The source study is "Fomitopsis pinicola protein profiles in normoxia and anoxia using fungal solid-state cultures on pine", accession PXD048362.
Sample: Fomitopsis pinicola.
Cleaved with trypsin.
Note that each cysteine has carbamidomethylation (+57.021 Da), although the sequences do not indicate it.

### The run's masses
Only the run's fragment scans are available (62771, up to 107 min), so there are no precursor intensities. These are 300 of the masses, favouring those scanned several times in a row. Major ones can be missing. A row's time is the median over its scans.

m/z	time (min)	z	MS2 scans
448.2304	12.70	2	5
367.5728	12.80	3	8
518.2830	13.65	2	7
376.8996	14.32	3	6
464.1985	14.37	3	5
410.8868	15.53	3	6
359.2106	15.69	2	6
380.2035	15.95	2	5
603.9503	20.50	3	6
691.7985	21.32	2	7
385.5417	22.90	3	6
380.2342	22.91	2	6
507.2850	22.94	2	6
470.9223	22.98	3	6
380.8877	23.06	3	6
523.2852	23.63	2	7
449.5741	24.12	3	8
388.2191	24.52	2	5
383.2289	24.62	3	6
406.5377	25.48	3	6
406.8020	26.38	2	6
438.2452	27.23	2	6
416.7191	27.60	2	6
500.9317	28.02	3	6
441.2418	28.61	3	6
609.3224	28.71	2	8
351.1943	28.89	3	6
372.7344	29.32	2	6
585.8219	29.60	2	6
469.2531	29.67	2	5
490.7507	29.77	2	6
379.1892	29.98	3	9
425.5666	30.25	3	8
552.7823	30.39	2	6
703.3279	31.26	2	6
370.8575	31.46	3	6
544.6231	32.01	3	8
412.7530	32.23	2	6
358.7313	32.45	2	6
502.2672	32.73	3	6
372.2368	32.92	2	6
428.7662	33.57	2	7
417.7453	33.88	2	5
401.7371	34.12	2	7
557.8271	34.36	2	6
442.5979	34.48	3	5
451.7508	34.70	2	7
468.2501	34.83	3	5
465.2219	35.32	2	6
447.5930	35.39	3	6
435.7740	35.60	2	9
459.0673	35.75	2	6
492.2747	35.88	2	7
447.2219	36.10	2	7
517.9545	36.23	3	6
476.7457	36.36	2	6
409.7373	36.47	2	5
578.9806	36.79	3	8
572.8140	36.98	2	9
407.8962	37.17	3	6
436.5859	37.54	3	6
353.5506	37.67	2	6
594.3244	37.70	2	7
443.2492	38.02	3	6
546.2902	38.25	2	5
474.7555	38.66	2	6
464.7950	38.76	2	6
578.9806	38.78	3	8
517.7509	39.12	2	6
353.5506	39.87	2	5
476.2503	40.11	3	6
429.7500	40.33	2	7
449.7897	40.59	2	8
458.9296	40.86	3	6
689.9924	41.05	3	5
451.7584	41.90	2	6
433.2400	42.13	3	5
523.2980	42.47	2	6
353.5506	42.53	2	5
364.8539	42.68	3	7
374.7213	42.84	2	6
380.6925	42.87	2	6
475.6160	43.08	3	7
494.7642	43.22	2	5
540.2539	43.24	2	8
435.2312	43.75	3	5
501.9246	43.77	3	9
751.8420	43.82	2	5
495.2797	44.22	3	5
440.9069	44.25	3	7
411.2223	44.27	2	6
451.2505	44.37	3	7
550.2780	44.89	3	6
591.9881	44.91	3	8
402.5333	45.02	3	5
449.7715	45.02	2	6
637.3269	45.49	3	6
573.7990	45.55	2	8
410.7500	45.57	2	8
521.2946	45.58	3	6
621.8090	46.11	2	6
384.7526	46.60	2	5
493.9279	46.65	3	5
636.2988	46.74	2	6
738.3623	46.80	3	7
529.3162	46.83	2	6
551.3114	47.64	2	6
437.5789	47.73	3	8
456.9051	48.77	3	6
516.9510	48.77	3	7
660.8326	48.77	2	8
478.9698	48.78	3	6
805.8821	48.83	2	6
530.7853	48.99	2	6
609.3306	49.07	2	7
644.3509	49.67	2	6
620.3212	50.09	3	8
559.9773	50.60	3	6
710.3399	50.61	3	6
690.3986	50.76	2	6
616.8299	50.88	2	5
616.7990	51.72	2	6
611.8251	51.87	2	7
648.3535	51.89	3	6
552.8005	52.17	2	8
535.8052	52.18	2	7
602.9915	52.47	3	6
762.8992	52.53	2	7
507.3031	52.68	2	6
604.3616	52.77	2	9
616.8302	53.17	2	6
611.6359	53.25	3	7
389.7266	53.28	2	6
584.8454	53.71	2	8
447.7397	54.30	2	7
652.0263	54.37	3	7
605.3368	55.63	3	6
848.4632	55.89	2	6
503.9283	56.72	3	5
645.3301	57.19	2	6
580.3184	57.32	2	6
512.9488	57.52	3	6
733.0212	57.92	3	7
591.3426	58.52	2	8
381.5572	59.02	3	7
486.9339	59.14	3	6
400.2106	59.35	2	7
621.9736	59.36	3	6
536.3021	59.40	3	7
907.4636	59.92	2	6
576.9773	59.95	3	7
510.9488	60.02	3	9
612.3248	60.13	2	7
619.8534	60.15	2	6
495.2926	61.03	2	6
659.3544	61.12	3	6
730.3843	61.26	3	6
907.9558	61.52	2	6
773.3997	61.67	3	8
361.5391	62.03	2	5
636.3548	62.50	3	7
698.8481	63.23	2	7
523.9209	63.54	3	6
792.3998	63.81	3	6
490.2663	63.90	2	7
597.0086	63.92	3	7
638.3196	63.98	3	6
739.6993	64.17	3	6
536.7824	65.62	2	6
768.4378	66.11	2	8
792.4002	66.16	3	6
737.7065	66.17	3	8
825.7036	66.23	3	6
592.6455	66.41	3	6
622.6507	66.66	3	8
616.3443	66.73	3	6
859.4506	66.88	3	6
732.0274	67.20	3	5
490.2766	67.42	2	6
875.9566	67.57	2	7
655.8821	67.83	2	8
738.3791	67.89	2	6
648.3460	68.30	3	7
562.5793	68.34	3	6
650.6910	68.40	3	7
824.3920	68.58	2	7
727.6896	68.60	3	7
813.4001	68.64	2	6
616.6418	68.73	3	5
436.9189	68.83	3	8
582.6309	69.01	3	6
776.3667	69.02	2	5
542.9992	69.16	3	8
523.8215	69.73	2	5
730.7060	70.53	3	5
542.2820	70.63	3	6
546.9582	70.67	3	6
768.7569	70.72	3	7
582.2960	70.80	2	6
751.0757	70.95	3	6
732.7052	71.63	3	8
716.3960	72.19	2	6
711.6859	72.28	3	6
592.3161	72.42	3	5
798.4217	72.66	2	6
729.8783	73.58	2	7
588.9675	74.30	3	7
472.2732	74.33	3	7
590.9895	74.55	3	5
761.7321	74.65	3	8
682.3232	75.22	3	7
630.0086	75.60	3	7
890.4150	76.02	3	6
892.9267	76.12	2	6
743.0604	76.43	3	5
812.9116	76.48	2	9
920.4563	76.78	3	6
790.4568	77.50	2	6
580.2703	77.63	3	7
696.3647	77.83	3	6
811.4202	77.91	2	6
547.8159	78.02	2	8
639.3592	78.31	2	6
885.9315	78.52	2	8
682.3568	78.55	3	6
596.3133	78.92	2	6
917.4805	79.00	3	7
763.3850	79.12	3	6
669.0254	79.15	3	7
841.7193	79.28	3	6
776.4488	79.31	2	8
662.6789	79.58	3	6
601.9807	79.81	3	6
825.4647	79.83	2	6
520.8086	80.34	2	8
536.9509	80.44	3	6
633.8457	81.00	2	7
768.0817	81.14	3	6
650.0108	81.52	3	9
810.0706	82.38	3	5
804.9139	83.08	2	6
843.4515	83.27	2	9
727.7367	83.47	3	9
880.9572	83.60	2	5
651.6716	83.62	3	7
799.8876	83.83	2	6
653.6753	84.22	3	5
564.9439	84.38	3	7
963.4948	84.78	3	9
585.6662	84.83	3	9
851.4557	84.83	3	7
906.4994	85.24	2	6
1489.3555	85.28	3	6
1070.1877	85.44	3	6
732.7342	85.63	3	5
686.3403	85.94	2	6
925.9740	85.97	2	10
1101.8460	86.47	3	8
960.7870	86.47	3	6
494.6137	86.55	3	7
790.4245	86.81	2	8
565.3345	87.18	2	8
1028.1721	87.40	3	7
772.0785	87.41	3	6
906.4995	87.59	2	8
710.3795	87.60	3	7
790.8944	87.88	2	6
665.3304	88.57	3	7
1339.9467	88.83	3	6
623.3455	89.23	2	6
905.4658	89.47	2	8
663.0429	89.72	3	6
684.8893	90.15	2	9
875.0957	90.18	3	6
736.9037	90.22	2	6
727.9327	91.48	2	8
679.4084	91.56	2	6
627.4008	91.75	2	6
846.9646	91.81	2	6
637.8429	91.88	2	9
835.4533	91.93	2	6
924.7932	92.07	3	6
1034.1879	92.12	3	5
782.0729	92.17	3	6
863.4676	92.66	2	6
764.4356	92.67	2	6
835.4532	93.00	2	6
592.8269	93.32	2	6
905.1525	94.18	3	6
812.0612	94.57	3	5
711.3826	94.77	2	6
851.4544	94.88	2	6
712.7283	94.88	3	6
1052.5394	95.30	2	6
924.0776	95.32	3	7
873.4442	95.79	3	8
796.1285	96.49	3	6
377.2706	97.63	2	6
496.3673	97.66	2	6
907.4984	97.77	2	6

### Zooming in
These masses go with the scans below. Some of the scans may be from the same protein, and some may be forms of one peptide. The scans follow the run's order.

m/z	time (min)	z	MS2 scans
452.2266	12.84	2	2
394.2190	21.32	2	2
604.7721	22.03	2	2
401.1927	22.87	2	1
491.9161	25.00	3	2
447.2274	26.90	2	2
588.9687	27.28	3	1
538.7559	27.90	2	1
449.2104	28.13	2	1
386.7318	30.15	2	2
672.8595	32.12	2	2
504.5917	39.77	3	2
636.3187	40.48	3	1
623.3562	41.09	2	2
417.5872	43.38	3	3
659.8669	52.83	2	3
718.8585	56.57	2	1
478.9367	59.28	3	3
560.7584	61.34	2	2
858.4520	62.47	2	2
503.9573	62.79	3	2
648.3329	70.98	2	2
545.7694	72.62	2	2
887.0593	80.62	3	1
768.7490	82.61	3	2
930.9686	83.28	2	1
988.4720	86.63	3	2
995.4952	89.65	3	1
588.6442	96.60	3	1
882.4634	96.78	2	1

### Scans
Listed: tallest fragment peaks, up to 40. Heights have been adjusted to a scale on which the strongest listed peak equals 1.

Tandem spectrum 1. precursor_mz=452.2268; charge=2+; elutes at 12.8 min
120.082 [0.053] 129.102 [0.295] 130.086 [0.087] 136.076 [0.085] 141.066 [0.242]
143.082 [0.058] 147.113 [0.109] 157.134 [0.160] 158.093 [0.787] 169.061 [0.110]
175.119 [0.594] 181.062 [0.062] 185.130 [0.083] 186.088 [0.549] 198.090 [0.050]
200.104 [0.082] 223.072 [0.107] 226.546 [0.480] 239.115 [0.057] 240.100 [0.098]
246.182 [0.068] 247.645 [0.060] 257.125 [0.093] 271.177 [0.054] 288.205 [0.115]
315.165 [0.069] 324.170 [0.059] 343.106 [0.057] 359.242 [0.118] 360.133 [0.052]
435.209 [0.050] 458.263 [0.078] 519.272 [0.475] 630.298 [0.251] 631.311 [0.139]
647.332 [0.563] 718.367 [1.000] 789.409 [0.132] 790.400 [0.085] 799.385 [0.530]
What each peak is:
* 175.119 = y_1
* 288.205 = y_2
* 359.242 = y_3
* 519.272 = y_4
* 647.332 = y_5
* 324.170 = y_5++
* 718.367 = y_6
* 789.409 = y_7
* 186.088 = b_2
* 257.125 = b_3
* 271.177 = y_2-NH3
* 630.298 = y_5-NH3
* 169.061 = b_2-NH3
* 239.115 = b_3-H2O
* 240.100 = b_3-NH3
* 158.093 = a_2
* 143.082 = AA internal
* 157.134 = AI-CO internal
* 185.130 = AI internal
* 200.104 = AQ internal
* 360.133 = AQC internal
Ranked matches:
1) NAAQCAIR - secure
From: NADH flavin oxidoreductase/NADH oxidase (FOMPIDRAFT_147664, S8FIH8, Fomitopsis schrenkii)

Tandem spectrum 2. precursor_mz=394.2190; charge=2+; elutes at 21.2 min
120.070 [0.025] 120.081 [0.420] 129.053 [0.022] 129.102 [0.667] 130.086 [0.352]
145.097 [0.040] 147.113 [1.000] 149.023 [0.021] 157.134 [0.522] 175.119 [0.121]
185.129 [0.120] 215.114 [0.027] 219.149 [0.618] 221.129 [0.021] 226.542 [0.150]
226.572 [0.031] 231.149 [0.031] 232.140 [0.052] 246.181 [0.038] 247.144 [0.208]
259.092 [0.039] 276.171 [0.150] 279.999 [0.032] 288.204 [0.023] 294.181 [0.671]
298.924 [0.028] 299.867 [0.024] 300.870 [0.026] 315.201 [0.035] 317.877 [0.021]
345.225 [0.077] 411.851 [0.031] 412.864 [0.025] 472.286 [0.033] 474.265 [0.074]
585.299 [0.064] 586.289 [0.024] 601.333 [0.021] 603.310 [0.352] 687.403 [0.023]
What each peak is:
* 175.119 = y_1
* 232.140 = y_2
* 345.225 = y_3
* 474.265 = y_4
* 603.310 = y_5
* 185.129 = b_2
* 215.114 = y_2-NH3
* 585.299 = y_5-H2O
* 586.289 = y_5-NH3
* 157.134 = a_2
Ranked matches:
1) AIEEIGR - probable
From: K Homology domain-containing protein (FOMPIDRAFT_1022091, S8EKQ7, Fomitopsis schrenkii)

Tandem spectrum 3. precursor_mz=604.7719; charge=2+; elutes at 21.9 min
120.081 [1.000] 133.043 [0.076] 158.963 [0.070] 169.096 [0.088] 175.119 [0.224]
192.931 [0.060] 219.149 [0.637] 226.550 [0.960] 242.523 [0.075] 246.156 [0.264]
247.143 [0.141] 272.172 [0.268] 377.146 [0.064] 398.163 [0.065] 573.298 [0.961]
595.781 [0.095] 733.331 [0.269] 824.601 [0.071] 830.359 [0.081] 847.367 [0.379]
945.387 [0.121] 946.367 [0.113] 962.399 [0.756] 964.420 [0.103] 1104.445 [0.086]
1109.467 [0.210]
What each peak is:
* 175.119 = y_1
* 246.156 = y_2
* 573.298 = y_5
* 733.331 = y_6
* 847.367 = y_7
* 962.399 = y_8
* 1109.467 = y_9
* 247.143 = b_2
* 946.367 = b_8-NH3
* 219.149 = a_2
* 377.146 = FDN internal
* 120.081 = imm. F
* 133.043 = imm. C(cam)
Ranked matches:
1) VFDNCPTEAR - secure
From: NAD-dependent epimerase/dehydratase domain-containing protein (FOMPIDRAFT_1028703, S8EEI0, Fomitopsis schrenkii)

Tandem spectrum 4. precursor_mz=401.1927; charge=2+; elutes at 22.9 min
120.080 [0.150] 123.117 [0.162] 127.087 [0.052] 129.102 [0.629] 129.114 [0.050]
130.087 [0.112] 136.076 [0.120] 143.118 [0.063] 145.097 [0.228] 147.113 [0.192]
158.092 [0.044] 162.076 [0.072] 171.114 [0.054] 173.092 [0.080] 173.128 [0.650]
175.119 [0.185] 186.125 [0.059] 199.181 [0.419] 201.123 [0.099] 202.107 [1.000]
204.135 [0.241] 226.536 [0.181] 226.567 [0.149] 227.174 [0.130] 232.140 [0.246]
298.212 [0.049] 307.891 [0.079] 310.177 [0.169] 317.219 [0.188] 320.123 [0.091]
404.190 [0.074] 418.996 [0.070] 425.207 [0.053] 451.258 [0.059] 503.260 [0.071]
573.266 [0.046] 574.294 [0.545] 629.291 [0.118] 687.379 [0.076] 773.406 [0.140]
What each peak is:
* 147.113 = y_1
* 310.177 = y_2
* 425.207 = y_3
* 629.291 = y_5
* 173.092 = b_2
* 129.102 = y_1-H2O
* 130.087 = y_1-NH3
* 145.097 = a_2
* 120.080 = imm. F
* 136.076 = imm. Y
Ranked matches:
1) ATGFDYK - probable
From: NAD-dependent epimerase/dehydratase domain-containing protein (FOMPIDRAFT_1028703, S8EEI0, Fomitopsis schrenkii)

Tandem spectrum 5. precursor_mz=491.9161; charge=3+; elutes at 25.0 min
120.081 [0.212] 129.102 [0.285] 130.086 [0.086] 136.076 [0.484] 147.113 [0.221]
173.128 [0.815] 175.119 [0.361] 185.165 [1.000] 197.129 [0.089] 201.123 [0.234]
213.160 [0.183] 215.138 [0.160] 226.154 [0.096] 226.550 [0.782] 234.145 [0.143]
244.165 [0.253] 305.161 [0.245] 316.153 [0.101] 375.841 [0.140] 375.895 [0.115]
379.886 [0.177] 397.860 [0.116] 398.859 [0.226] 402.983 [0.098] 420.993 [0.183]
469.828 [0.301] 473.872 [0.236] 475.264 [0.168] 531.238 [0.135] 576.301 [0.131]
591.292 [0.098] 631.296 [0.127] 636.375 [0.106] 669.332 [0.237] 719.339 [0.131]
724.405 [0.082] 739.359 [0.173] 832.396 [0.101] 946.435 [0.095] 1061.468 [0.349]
What each peak is:
* 147.113 = y_1
* 244.165 = y_2
* 669.332 = y_6
* 832.396 = y_7
* 946.435 = y_8
* 1061.468 = y_9
* 531.238 = y_9++
* 631.296 = y_11++
* 213.160 = b_2
* 129.102 = y_1-H2O
* 130.086 = y_1-NH3
* 226.154 = y_2-H2O
* 185.165 = a_2
* 316.153 = SID internal
* 136.076 = imm. Y
Ranked matches:
1) VISIDNYHNSSPK - secure
From: NAD-dependent epimerase/dehydratase domain-containing protein (FOMPIDRAFT_1028703, S8EEI0, Fomitopsis schrenkii)

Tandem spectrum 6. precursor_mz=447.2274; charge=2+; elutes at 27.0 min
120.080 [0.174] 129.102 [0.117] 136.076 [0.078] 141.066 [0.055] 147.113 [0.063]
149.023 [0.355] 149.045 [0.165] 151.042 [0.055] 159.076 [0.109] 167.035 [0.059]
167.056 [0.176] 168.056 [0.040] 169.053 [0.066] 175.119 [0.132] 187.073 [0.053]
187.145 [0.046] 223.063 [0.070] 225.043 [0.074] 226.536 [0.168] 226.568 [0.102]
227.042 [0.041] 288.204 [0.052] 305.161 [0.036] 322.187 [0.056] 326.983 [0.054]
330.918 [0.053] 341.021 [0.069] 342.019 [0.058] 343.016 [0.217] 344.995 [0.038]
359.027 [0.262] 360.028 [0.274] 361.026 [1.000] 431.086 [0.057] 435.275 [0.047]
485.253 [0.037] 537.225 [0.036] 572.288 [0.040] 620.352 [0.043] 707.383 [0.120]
What each peak is:
* 175.119 = y_1
* 288.204 = y_2
* 435.275 = y_3
* 620.352 = y_5
* 707.383 = y_6
* 187.073 = b_2
* 159.076 = a_2
* 120.080 = imm. F
Ranked matches:
1) GESNAFLR - secure
From: NADH flavin oxidoreductase/NADH oxidase (FOMPIDRAFT_147664, S8FIH8, Fomitopsis schrenkii)

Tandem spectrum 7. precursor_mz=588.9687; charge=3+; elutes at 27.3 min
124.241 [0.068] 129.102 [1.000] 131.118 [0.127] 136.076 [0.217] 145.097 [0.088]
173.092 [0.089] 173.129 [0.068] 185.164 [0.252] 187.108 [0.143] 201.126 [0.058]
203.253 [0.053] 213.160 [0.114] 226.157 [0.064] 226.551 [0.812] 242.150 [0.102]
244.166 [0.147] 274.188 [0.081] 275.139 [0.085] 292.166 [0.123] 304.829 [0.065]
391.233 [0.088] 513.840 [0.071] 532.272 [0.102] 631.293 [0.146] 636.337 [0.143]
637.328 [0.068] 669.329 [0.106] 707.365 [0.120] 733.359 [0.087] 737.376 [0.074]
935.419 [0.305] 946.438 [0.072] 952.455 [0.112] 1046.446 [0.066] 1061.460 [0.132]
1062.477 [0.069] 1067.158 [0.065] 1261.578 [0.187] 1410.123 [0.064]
Against scan 5, this peptide measures about 291.16 Da heavier. Shared peaks include scan 5's y_2, y_6, y_8, y_9 and y_11++.
What each peak is:
* 244.166 = y_2
* 532.272 = y_5
* 669.329 = y_6
* 946.438 = y_8
* 1061.460 = y_9
* 1261.578 = y_11
* 631.293 = y_11++
* 737.376 = y_13++
* 292.166 = b_2
* 391.233 = b_3
* 129.102 = y_1-H2O
* 226.157 = y_2-H2O
* 275.139 = b_2-NH3
* 136.076 = imm. Y
Ranked matches:
1) YKVISIDNYHNSSPK - secure
From: NAD-dependent epimerase/dehydratase domain-containing protein (FOMPIDRAFT_1028703, S8EEI0, Fomitopsis schrenkii)

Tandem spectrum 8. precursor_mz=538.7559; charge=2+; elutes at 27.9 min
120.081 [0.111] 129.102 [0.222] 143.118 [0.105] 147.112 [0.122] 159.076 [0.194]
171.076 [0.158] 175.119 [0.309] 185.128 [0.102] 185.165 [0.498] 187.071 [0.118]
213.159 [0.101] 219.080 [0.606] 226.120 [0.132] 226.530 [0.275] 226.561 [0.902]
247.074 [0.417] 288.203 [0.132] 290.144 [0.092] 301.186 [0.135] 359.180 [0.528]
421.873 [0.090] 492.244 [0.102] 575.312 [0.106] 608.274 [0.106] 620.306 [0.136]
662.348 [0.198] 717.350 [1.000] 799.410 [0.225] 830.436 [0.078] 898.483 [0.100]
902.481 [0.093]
What each peak is:
* 175.119 = y_1
* 492.244 = y_4
* 620.306 = y_5
* 717.350 = y_6
* 359.180 = y_6++
* 830.436 = y_7
* 247.074 = b_2
* 219.080 = a_2
* 226.120 = PQ internal
Ranked matches:
1) DMLPQSTER - secure
From: K Homology domain-containing protein (FOMPIDRAFT_1022091, S8EKQ7, Fomitopsis schrenkii)

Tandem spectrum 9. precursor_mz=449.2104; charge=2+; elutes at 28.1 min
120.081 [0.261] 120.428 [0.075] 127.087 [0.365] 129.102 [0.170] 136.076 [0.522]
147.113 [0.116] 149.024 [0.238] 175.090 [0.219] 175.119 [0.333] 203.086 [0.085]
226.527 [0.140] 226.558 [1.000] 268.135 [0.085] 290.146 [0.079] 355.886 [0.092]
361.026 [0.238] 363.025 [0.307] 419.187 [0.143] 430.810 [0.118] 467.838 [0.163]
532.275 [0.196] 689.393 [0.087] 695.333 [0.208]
What each peak is:
* 175.119 = y_1
* 290.146 = y_2
* 419.187 = y_3
* 532.275 = y_4
* 695.333 = y_5
* 203.086 = b_2
* 175.090 = a_2
* 136.076 = imm. Y
Ranked matches:
1) AMYLEDR - secure
From: Ras-domain-containing protein (DAEQUDRAFT_707060, A0A165RWY8, Daedalea quercina)

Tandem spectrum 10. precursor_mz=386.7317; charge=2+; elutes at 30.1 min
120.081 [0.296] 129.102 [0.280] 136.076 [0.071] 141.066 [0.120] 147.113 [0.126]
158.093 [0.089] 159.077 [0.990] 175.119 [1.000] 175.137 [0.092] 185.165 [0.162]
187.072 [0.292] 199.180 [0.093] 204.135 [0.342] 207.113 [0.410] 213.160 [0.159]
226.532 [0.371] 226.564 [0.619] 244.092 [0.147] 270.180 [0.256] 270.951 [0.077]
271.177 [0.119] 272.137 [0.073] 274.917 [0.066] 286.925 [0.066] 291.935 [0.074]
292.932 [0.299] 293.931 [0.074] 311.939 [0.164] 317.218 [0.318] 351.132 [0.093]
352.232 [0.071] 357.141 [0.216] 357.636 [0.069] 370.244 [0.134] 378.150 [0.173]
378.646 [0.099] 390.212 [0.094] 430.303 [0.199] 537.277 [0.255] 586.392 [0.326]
What each peak is:
* 147.113 = y_1
* 204.135 = y_2
* 317.218 = y_3
* 430.303 = y_4
* 586.392 = y_6
* 187.072 = b_2
* 244.092 = b_3
* 129.102 = y_1-H2O
* 159.077 = a_2
* 270.180 = GVI internal
Ranked matches:
1) DAGVIIGK - secure
From: K Homology domain-containing protein (FOMPIDRAFT_1022091, S8EKQ7, Fomitopsis schrenkii)

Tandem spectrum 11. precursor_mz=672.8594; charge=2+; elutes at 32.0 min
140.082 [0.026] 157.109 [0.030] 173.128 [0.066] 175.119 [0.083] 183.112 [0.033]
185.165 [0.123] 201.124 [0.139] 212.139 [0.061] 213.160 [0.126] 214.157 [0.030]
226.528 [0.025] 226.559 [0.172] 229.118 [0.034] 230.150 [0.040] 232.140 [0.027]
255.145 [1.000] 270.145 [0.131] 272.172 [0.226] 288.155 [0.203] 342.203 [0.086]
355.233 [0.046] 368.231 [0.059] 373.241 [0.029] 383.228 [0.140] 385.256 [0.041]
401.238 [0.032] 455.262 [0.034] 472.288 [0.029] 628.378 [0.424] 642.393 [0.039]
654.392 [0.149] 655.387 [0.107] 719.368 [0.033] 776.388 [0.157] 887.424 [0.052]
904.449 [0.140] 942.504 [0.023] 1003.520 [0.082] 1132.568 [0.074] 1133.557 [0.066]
What each peak is:
* 175.119 = y_1
* 232.140 = y_2
* 719.368 = y_7
* 776.388 = y_8
* 904.449 = y_9
* 1003.520 = y_10
* 1132.568 = y_11
* 213.160 = b_2
* 342.203 = b_3
* 157.109 = y_1-H2O
* 887.424 = y_9-NH3
* 185.165 = a_2
Ranked matches:
1) IVEVQGSSEAIGR - secure
From: K Homology domain-containing protein (FOMPIDRAFT_1022091, S8EKQ7, Fomitopsis schrenkii)

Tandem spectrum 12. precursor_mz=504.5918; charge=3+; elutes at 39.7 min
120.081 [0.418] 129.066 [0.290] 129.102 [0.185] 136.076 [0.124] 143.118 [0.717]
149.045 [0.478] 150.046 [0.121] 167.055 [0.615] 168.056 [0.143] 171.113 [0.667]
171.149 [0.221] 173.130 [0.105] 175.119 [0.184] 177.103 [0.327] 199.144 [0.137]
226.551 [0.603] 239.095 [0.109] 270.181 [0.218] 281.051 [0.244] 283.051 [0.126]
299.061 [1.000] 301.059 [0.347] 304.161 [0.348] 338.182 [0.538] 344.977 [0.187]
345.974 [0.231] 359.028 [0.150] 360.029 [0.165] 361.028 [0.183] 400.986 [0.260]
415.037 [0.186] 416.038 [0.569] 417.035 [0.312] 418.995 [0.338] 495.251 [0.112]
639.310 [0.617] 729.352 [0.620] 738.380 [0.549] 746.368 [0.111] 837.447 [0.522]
What each peak is:
* 175.119 = y_1
* 304.161 = y_2
* 729.352 = y_7
* 129.066 = b_2
* 120.081 = imm. F
Ranked matches:
1) GAGTVLFHPGVGDER - probable
From: K Homology domain-containing protein (FOMPIDRAFT_1022091, S8EKQ7, Fomitopsis schrenkii)

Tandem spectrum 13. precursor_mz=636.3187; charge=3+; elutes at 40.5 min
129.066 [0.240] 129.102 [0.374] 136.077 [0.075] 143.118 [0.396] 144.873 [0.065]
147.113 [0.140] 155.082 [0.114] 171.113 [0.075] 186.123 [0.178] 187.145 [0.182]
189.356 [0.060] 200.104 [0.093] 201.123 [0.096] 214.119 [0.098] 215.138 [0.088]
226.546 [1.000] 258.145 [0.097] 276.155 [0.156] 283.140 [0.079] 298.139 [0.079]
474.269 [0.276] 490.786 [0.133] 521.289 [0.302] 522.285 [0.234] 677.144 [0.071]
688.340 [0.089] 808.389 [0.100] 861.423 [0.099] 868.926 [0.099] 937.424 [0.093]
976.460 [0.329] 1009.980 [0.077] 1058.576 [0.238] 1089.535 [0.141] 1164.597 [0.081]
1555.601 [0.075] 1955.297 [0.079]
What each peak is:
* 147.113 = y_1
* 276.155 = y_2
* 808.389 = y_7
* 937.424 = y_8
* 1164.597 = y_10
* 868.926 = y_15++
* 171.113 = b_2
* 129.102 = y_1-H2O
* 143.118 = a_2
* 258.145 = a_3
Ranked matches:
1) AVDTVEQKVEFVNGDEK - probable
From: RNA helicase (FOMPIDRAFT_1039355, S8EM69, Fomitopsis schrenkii)

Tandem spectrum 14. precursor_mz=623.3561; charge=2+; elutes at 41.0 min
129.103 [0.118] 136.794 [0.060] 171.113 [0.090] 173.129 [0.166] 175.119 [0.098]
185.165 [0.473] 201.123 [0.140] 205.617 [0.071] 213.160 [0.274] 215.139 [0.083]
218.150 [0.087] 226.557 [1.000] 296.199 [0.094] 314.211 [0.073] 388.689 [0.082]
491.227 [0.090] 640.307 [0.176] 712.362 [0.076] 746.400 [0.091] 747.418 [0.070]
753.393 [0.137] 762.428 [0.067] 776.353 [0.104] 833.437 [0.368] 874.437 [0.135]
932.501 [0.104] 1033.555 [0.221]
What each peak is:
* 218.150 = y_2
* 746.400 = y_8
* 833.437 = y_9
* 932.501 = y_10
* 1033.555 = y_11
* 213.160 = b_2
* 314.211 = b_3
* 129.103 = y_1-H2O
* 201.123 = y_2-NH3
* 296.199 = b_3-H2O
* 185.165 = a_2
* 171.113 = VA internal
* 215.139 = LT internal
Ranked matches:
1) VLTVSGSVEGVAK - probable
From: K Homology domain-containing protein (FOMPIDRAFT_1022091, S8EKQ7, Fomitopsis schrenkii)

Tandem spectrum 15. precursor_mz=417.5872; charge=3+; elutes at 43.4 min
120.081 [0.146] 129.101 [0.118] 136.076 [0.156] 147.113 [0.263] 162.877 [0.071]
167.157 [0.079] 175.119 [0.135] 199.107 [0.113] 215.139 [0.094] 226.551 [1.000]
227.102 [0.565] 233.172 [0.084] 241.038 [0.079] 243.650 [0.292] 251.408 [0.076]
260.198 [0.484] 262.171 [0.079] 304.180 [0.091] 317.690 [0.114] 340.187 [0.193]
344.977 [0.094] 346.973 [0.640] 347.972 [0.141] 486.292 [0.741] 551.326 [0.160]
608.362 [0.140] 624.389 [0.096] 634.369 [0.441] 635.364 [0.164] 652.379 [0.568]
What each peak is:
* 147.113 = y_1
* 260.198 = y_2
* 486.292 = y_4
* 243.650 = y_4++
* 551.326 = b_5
* 652.379 = b_6
* 129.101 = y_1-H2O
* 634.369 = b_6-H2O
* 317.690 = b_6-H2O++
* 199.107 = PE-CO internal
* 215.139 = LT internal
* 227.102 = PE internal
* 340.187 = IPE internal
Ranked matches:
1) SPRPLTIPEIK - secure
From: NADH flavin oxidoreductase/NADH oxidase (FOMPIDRAFT_147664, S8FIH8, Fomitopsis schrenkii)

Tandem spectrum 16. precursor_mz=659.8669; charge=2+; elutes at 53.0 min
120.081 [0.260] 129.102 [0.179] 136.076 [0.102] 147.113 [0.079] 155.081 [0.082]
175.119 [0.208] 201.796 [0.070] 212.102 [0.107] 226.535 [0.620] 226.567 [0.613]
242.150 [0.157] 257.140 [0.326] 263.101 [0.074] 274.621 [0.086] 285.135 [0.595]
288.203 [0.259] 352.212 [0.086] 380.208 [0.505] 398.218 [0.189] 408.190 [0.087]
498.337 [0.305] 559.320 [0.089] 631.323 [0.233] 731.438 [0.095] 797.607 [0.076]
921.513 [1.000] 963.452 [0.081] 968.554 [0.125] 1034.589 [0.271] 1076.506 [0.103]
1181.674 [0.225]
What each peak is:
* 175.119 = y_1
* 288.203 = y_2
* 498.337 = y_4
* 921.513 = y_8
* 1034.589 = y_9
* 1181.674 = y_10
* 285.135 = b_2
* 398.218 = b_3
* 380.208 = b_3-H2O
* 257.140 = a_2
* 212.102 = PN internal
* 120.081 = imm. F
Ranked matches:
1) HFIPNPDLPLR - secure
From: NADH flavin oxidoreductase/NADH oxidase (FOMPIDRAFT_147664, S8FIH8, Fomitopsis schrenkii)

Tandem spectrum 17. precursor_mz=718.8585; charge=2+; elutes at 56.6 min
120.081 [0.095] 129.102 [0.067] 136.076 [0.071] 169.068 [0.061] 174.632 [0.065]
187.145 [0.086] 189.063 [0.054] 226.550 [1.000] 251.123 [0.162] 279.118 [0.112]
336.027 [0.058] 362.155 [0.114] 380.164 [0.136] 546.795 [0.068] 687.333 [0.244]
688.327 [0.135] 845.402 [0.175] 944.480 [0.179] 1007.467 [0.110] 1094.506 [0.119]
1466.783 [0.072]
What each peak is:
* 687.333 = y_6
* 845.402 = y_8
* 944.480 = y_9
* 279.118 = b_2
* 380.164 = b_3
* 129.102 = y_1-H2O
* 362.155 = b_3-H2O
* 251.123 = a_2
* 120.081 = imm. F
Ranked matches:
1) MFTIVGTPEANEK - probable
From: K Homology domain-containing protein (FOMPIDRAFT_1022091, S8EKQ7, Fomitopsis schrenkii)

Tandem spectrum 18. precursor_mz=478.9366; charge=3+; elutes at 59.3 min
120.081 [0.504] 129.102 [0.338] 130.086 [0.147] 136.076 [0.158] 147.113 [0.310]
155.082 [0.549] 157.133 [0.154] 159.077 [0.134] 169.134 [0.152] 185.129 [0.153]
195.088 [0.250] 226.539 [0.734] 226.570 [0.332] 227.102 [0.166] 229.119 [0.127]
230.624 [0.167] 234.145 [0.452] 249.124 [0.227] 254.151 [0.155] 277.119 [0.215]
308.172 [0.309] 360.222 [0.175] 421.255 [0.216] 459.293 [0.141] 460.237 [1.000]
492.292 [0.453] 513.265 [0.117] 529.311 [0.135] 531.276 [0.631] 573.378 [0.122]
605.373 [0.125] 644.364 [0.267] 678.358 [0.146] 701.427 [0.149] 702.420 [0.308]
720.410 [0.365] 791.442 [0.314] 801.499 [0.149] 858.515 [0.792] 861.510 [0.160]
What each peak is:
* 147.113 = y_1
* 234.145 = y_2
* 460.237 = y_4
* 230.624 = y_4++
* 531.276 = y_5
* 644.364 = y_6
* 195.088 = b_2
* 308.172 = b_3
* 421.255 = b_4
* 492.292 = b_5
* 605.373 = b_6
* 720.410 = b_7
* 791.442 = b_8
* 129.102 = y_1-H2O
* 130.086 = y_1-NH3
* 513.265 = y_5-H2O
* 157.133 = LA-CO internal
* 185.129 = LA internal
* 227.102 = PE internal
* 229.119 = LD internal
Ranked matches:
1) GHLLALDALAPESK - secure
From: NAD-dependent epimerase/dehydratase domain-containing protein (FOMPIDRAFT_1028703, S8EEI0, Fomitopsis schrenkii)

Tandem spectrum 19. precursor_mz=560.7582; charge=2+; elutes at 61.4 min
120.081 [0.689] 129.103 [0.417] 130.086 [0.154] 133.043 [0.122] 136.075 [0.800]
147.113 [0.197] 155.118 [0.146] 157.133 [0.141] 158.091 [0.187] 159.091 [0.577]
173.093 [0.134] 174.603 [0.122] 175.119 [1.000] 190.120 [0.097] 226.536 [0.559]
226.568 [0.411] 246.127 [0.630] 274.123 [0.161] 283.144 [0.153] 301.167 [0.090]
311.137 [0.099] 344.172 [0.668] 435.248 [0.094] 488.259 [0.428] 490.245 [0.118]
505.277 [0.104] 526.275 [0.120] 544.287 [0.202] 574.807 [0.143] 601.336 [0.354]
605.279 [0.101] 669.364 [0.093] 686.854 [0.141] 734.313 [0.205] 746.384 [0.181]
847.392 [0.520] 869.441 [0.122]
What each peak is:
* 175.119 = y_1
* 490.245 = y_3
* 605.279 = y_4
* 734.313 = y_5
* 847.392 = y_6
* 274.123 = b_2
* 158.091 = y_1-NH3
* 133.043 = a_1
* 246.127 = a_2
* 159.091 = imm. W
Ranked matches:
1) CLLEDWER - secure
From: K Homology domain-containing protein (FOMPIDRAFT_1022091, S8EKQ7, Fomitopsis schrenkii)

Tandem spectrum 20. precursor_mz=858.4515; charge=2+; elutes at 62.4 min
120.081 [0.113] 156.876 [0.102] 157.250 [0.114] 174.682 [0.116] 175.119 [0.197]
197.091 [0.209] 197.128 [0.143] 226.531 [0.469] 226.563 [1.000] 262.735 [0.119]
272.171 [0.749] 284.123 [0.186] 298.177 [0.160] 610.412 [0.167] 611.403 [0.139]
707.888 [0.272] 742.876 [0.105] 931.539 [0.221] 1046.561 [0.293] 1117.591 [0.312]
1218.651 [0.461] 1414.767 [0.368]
What each peak is:
* 175.119 = y_1
* 610.412 = y_5
* 931.539 = y_8
* 1046.561 = y_9
* 1117.591 = y_10
* 1218.651 = y_11
* 1414.767 = y_13
* 707.888 = y_13++
* 197.091 = b_2-H2O
* 284.123 = b_3-H2O
* 197.128 = PV internal
* 298.177 = PVT internal
* 120.081 = imm. F
Ranked matches:
1) [Acetyl]-ATSPVTADFSSPPLKR - probable
From: Ras-domain-containing protein (DAEQUDRAFT_707060, A0A165RWY8, Daedalea quercina)

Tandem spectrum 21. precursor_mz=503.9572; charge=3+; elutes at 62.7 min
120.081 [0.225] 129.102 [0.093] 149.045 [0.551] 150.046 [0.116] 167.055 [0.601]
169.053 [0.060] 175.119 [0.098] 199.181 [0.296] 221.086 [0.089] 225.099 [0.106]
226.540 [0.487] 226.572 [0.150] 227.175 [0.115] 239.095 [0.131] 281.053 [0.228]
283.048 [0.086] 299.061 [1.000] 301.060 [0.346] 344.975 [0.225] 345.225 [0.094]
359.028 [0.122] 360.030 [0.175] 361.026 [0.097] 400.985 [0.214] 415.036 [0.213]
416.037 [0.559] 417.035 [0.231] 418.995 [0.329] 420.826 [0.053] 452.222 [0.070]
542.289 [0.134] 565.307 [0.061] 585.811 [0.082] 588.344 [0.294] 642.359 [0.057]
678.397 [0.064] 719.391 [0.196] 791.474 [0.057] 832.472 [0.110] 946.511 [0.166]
What each peak is:
* 175.119 = y_1
* 345.225 = y_3
* 588.344 = y_6
* 719.391 = y_7
* 832.472 = y_8
* 946.511 = y_9
* 542.289 = y_10++
* 585.811 = y_11++
* 642.359 = y_12++
* 227.175 = b_2
* 678.397 = b_6
* 791.474 = b_7
* 199.181 = a_2
Ranked matches:
1) LLISHNLMGSVIGR - secure
From: K Homology domain-containing protein (FOMPIDRAFT_1022091, S8EKQ7, Fomitopsis schrenkii)

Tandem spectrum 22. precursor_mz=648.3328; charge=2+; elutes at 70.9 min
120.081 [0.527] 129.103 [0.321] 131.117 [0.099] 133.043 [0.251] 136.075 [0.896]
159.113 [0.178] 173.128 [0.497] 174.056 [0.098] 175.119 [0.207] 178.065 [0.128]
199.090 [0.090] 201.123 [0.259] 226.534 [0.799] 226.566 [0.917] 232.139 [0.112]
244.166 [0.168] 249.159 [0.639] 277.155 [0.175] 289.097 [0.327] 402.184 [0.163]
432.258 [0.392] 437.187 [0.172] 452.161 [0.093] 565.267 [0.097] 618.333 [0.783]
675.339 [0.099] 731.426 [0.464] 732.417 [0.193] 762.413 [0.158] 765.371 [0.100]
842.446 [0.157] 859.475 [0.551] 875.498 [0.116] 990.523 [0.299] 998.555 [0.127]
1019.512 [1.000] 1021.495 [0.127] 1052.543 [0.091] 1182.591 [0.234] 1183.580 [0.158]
What each peak is:
* 175.119 = y_1
* 232.139 = y_2
* 432.258 = y_4
* 618.333 = y_5
* 731.426 = y_6
* 859.475 = y_7
* 1019.512 = y_8
* 1182.591 = y_9
* 277.155 = b_2
* 437.187 = b_3
* 842.446 = y_7-NH3
* 249.159 = a_2
* 173.128 = SL-CO internal
* 201.123 = SL internal
* 289.097 = CQ internal
* 402.184 = CQL internal
* 452.161 = YCQ internal
* 133.043 = imm. C(cam)
* 136.075 = imm. Y
Ranked matches:
1) IYCQLWSLGR - secure
From: NADH flavin oxidoreductase/NADH oxidase (FOMPIDRAFT_147664, S8FIH8, Fomitopsis schrenkii)

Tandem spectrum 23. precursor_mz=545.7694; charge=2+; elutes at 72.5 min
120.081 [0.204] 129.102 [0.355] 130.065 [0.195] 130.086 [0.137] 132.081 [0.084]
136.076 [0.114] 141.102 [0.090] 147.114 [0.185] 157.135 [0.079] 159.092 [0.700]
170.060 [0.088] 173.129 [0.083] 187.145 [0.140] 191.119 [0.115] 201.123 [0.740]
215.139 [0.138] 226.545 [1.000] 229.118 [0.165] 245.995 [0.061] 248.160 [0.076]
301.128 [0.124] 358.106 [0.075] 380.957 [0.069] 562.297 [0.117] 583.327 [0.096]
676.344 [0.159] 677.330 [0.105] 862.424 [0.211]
What each peak is:
* 147.114 = y_1
* 248.160 = y_2
* 562.297 = y_4
* 676.344 = y_5
* 862.424 = y_6
* 229.118 = b_2
* 129.102 = y_1-H2O
* 130.086 = y_1-NH3
* 201.123 = a_2
* 301.128 = WN internal
* 159.092 = imm. W
Ranked matches:
1) DLWNWQTK - secure
From: NAD-dependent epimerase/dehydratase domain-containing protein (FOMPIDRAFT_1028703, S8EEI0, Fomitopsis schrenkii)

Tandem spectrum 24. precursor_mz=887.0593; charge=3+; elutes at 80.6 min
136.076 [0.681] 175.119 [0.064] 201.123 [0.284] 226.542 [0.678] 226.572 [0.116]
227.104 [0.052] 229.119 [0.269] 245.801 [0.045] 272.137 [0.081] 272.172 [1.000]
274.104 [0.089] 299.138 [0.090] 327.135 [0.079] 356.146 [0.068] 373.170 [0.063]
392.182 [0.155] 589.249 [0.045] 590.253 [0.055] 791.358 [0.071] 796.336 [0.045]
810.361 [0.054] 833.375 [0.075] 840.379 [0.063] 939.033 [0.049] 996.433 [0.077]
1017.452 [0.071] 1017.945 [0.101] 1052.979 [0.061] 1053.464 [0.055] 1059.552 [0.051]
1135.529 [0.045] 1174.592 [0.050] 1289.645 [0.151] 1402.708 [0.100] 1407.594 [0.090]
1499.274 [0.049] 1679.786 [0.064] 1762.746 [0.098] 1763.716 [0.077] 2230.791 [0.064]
What each peak is:
* 175.119 = y_1
* 272.172 = y_2
* 589.249 = y_5
* 833.375 = y_7
* 996.433 = y_8
* 791.358 = y_13++
* 1017.452 = y_17++
* 1052.979 = y_18++
* 229.119 = b_2
* 392.182 = b_3
* 201.123 = a_2
* 227.104 = PE internal
* 299.138 = YY-CO internal
* 327.135 = YY internal
* 356.146 = PEE internal
* 136.076 = imm. Y
* 1017.945 = y_17++ isotope
Ranked matches:
1) DLYYAPEEPHGYIDYPFSDDPR - probable
From: NADH flavin oxidoreductase/NADH oxidase (FOMPIDRAFT_147664, S8FIH8, Fomitopsis schrenkii)

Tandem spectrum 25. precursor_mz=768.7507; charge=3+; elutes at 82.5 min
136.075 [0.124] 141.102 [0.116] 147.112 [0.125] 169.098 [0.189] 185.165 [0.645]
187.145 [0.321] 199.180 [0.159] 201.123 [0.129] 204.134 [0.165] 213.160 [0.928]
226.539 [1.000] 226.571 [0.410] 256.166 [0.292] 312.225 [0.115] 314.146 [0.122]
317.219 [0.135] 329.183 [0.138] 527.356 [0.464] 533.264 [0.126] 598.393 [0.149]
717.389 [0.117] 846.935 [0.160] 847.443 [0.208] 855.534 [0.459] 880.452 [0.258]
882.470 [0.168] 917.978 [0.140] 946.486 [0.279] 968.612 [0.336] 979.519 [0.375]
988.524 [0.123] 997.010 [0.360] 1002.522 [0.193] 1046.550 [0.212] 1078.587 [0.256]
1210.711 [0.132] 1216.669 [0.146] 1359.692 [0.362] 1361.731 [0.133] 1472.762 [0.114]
What each peak is:
* 533.264 = y_4
* 717.389 = y_6
* 880.452 = y_7
* 979.519 = y_8
* 1078.587 = y_9
* 1359.692 = y_12
* 1472.762 = y_13
* 846.935 = y_15++
* 882.470 = y_16++
* 917.978 = y_17++
* 946.486 = y_18++
* 997.010 = y_19++
* 1046.550 = y_20++
* 213.160 = b_2
* 312.225 = b_3
* 185.165 = a_2
* 201.123 = VT internal
* 329.183 = VTGA internal
* 136.075 = imm. Y
* 847.443 = y_15++ isotope
Ranked matches:
1) VLVTGAAGYIGSHVVYALQETR - secure
From: NAD-dependent epimerase/dehydratase domain-containing protein (FOMPIDRAFT_1028703, S8EEI0, Fomitopsis schrenkii)
Probably mixed in: AALANQISGLAPLLGK (2+, m/z 768.96): y_1 147.112, y_2 204.134, b_3 256.166, y_3 317.219, y_5 527.356, y_6 598.393, y_9 855.534, y_10 968.612, y_12 1210.711

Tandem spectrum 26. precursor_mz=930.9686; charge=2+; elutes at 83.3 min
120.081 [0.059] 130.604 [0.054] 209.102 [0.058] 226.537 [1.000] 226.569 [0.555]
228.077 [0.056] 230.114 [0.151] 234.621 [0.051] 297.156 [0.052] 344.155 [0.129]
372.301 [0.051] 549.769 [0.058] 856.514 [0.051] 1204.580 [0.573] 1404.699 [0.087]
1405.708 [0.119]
What each peak is:
* 1204.580 = y_11
* 1404.699 = y_13
* 230.114 = b_2
* 344.155 = b_3
* 1405.708 = y_13 isotope
Ranked matches:
1) TQNISIPSDMVGCIIGR - probable
From: K Homology domain-containing protein (FOMPIDRAFT_1022091, S8EKQ7, Fomitopsis schrenkii)

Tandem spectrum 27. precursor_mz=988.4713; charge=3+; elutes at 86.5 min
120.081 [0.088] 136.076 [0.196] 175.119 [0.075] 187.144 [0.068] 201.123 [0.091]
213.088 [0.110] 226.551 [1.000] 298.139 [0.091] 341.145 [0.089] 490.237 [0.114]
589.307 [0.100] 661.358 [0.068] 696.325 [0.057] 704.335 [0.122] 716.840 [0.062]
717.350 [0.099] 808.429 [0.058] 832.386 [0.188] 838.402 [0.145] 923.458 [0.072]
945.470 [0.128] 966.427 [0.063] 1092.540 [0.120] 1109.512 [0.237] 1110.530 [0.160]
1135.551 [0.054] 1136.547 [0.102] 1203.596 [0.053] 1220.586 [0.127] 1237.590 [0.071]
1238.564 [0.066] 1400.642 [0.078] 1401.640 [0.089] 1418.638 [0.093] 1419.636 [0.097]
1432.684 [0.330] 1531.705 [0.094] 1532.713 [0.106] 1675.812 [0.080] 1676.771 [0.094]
What each peak is:
* 175.119 = y_1
* 490.237 = y_4
* 589.307 = y_5
* 704.335 = y_6
* 832.386 = y_7
* 945.470 = y_8
* 1092.540 = y_9
* 1220.586 = y_10
* 1432.684 = y_12
* 716.840 = y_12++
* 1418.638 = b_14
* 1531.705 = b_15
* 1237.590 = b_23++
* 1203.596 = y_10-NH3
* 1135.551 = y_20-H2O++
* 1238.564 = b_13-NH3
* 1400.642 = b_14-H2O
* 213.088 = PD internal
* 341.145 = PDQ internal
* 120.081 = imm. F
* 136.076 = imm. Y
* 1401.640 = b_14-H2O isotope
* 1419.636 = b_14 isotope
* 1532.713 = b_15 isotope
Ranked matches:
1) AGFDGVEIHSANGYLPDQFLQDVSNNR - probable
From: NADH flavin oxidoreductase/NADH oxidase (FOMPIDRAFT_147664, S8FIH8, Fomitopsis schrenkii)

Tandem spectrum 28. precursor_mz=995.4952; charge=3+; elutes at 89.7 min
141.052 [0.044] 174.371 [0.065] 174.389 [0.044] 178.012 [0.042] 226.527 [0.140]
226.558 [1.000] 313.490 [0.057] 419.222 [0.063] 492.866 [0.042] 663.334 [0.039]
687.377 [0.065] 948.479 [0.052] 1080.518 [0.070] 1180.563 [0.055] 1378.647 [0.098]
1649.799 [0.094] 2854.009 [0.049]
What each peak is:
* 687.377 = y_6
* 948.479 = y_9
* 1180.563 = y_11
* 1378.647 = y_13
* 1649.799 = y_16
* 419.222 = b_4
Ranked matches:
1) AYALIVSQLMSASPSSPTTMSSSPNTSIR - uncertain
From: K Homology domain-containing protein (FOMPIDRAFT_1022091, S8EKQ7, Fomitopsis schrenkii), if the peptide is right

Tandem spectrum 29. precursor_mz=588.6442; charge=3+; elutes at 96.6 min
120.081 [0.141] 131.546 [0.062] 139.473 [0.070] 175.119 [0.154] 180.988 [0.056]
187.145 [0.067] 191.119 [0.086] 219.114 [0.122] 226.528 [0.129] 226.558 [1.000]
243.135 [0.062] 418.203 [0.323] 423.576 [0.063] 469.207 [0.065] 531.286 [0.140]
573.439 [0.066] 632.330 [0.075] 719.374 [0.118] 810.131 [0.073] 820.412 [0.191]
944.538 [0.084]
What each peak is:
* 175.119 = y_1
* 418.203 = y_4
* 531.286 = y_5
* 632.330 = y_6
* 719.374 = y_7
* 820.412 = y_8
* 219.114 = b_2
* 191.119 = a_2
* 243.135 = LE internal
* 120.081 = imm. F
Ranked matches:
1) FALEVVDAVTSTIGADR - probable
From: NADH flavin oxidoreductase/NADH oxidase (FOMPIDRAFT_147664, S8FIH8, Fomitopsis schrenkii)

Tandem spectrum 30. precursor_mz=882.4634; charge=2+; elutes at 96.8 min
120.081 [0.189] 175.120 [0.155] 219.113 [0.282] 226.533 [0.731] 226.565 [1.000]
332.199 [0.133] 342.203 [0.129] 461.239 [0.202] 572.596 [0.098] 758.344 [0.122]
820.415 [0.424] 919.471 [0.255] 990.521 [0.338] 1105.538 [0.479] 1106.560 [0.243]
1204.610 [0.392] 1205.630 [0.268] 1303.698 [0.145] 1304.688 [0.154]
Same neutral mass as scan 29, at another charge and at about the same time. The peaks in common include that scan's b_2, y_1 and y_8.
What each peak is:
* 175.120 = y_1
* 820.415 = y_8
* 919.471 = y_9
* 990.521 = y_10
* 1105.538 = y_11
* 1204.610 = y_12
* 1303.698 = y_13
* 219.113 = b_2
* 332.199 = b_3
* 461.239 = b_4
* 342.203 = LEV internal
* 120.081 = imm. F
Ranked matches:
1) FALEVVDAVTSTIGADR - secure
From: NADH flavin oxidoreductase/NADH oxidase (FOMPIDRAFT_147664, S8FIH8, Fomitopsis schrenkii)

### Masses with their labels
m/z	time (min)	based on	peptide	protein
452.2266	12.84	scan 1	NAAQCAIR	NADH flavin oxidoreductase/NADH oxidase (S8FIH8)
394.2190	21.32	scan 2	AIEEIGR	K Homology domain-containing protein (S8EKQ7)
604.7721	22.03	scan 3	VFDNCPTEAR	NAD-dependent epimerase/dehydratase domain-containing protein (S8EEI0)
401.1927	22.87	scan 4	ATGFDYK	NAD-dependent epimerase/dehydratase domain-containing protein (S8EEI0)
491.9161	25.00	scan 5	VISIDNYHNSSPK	NAD-dependent epimerase/dehydratase domain-containing protein (S8EEI0)
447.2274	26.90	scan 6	GESNAFLR	NADH flavin oxidoreductase/NADH oxidase (S8FIH8)
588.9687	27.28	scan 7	YKVISIDNYHNSSPK	NAD-dependent epimerase/dehydratase domain-containing protein (S8EEI0)
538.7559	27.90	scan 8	DMLPQSTER	K Homology domain-containing protein (S8EKQ7)
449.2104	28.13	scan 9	AMYLEDR	Ras-domain-containing protein (A0A165RWY8)
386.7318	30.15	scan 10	DAGVIIGK	K Homology domain-containing protein (S8EKQ7)
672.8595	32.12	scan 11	IVEVQGSSEAIGR	K Homology domain-containing protein (S8EKQ7)
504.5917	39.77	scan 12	GAGTVLFHPGVGDER	K Homology domain-containing protein (S8EKQ7)
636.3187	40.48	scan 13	AVDTVEQKVEFVNGDEK	RNA helicase (S8EM69)
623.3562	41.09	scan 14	VLTVSGSVEGVAK	K Homology domain-containing protein (S8EKQ7)
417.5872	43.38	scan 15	SPRPLTIPEIK	NADH flavin oxidoreductase/NADH oxidase (S8FIH8)
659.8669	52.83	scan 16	HFIPNPDLPLR	NADH flavin oxidoreductase/NADH oxidase (S8FIH8)
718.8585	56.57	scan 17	MFTIVGTPEANEK	K Homology domain-containing protein (S8EKQ7)
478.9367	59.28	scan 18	GHLLALDALAPESK	NAD-dependent epimerase/dehydratase domain-containing protein (S8EEI0)
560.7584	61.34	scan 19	CLLEDWER	K Homology domain-containing protein (S8EKQ7)
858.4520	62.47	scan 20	[Acetyl]-ATSPVTADFSSPPLKR	Ras-domain-containing protein (A0A165RWY8)
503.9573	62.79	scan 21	LLISHNLMGSVIGR	K Homology domain-containing protein (S8EKQ7)
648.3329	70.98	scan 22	IYCQLWSLGR	NADH flavin oxidoreductase/NADH oxidase (S8FIH8)
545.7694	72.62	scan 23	DLWNWQTK	NAD-dependent epimerase/dehydratase domain-containing protein (S8EEI0)
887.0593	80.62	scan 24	DLYYAPEEPHGYIDYPFSDDPR	NADH flavin oxidoreductase/NADH oxidase (S8FIH8)
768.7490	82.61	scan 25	VLVTGAAGYIGSHVVYALQETR	NAD-dependent epimerase/dehydratase domain-containing protein (S8EEI0)
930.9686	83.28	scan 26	TQNISIPSDMVGCIIGR	K Homology domain-containing protein (S8EKQ7)
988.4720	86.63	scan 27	AGFDGVEIHSANGYLPDQFLQDVSNNR	NADH flavin oxidoreductase/NADH oxidase (S8FIH8)
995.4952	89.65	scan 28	AYALIVSQLMSASPSSPTTMSSSPNTSIR (uncertain)	K Homology domain-containing protein (S8EKQ7), if the peptide is right
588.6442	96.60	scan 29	FALEVVDAVTSTIGADR	NADH flavin oxidoreductase/NADH oxidase (S8FIH8)
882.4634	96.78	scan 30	FALEVVDAVTSTIGADR	NADH flavin oxidoreductase/NADH oxidase (S8FIH8)

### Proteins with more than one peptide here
- Scans 1, 6, 15, 16, 22, 24, 27, 29 and 30: 8 peptides of NADH flavin oxidoreductase/NADH oxidase (FOMPIDRAFT_147664, S8FIH8, Fomitopsis schrenkii). These scans cover residues 99-108, 136-146, 154-188, 202-218, 276-283, 318-328 and 341-362 of its 365 residues.
- Scans 2, 8, 10, 11, 12, 14, 17, 19, 21 and 26: 10 peptides of K Homology domain-containing protein (FOMPIDRAFT_1022091, S8EKQ7, Fomitopsis schrenkii). These scans cover residues 37-44, 73-85, 115-128, 149-200, 238-254 and 284-296 of its 325 residues. Scan 28 may belong here too.
- Scans 3, 4, 5, 7, 18, 23 and 25: 7 peptides of NAD-dependent epimerase/dehydratase domain-containing protein (FOMPIDRAFT_1028703, S8EEI0, Fomitopsis schrenkii). These scans cover residues 729-750, 752-766, 987-1010, 1034-1040 and 1079-1086 of its 1094 residues.
- Scans 9 and 20: 2 peptides of Ras-domain-containing protein (DAEQUDRAFT_707060, A0A165RWY8, Daedalea quercina). These scans cover residues 2-17 and 58-64 of its 213 residues.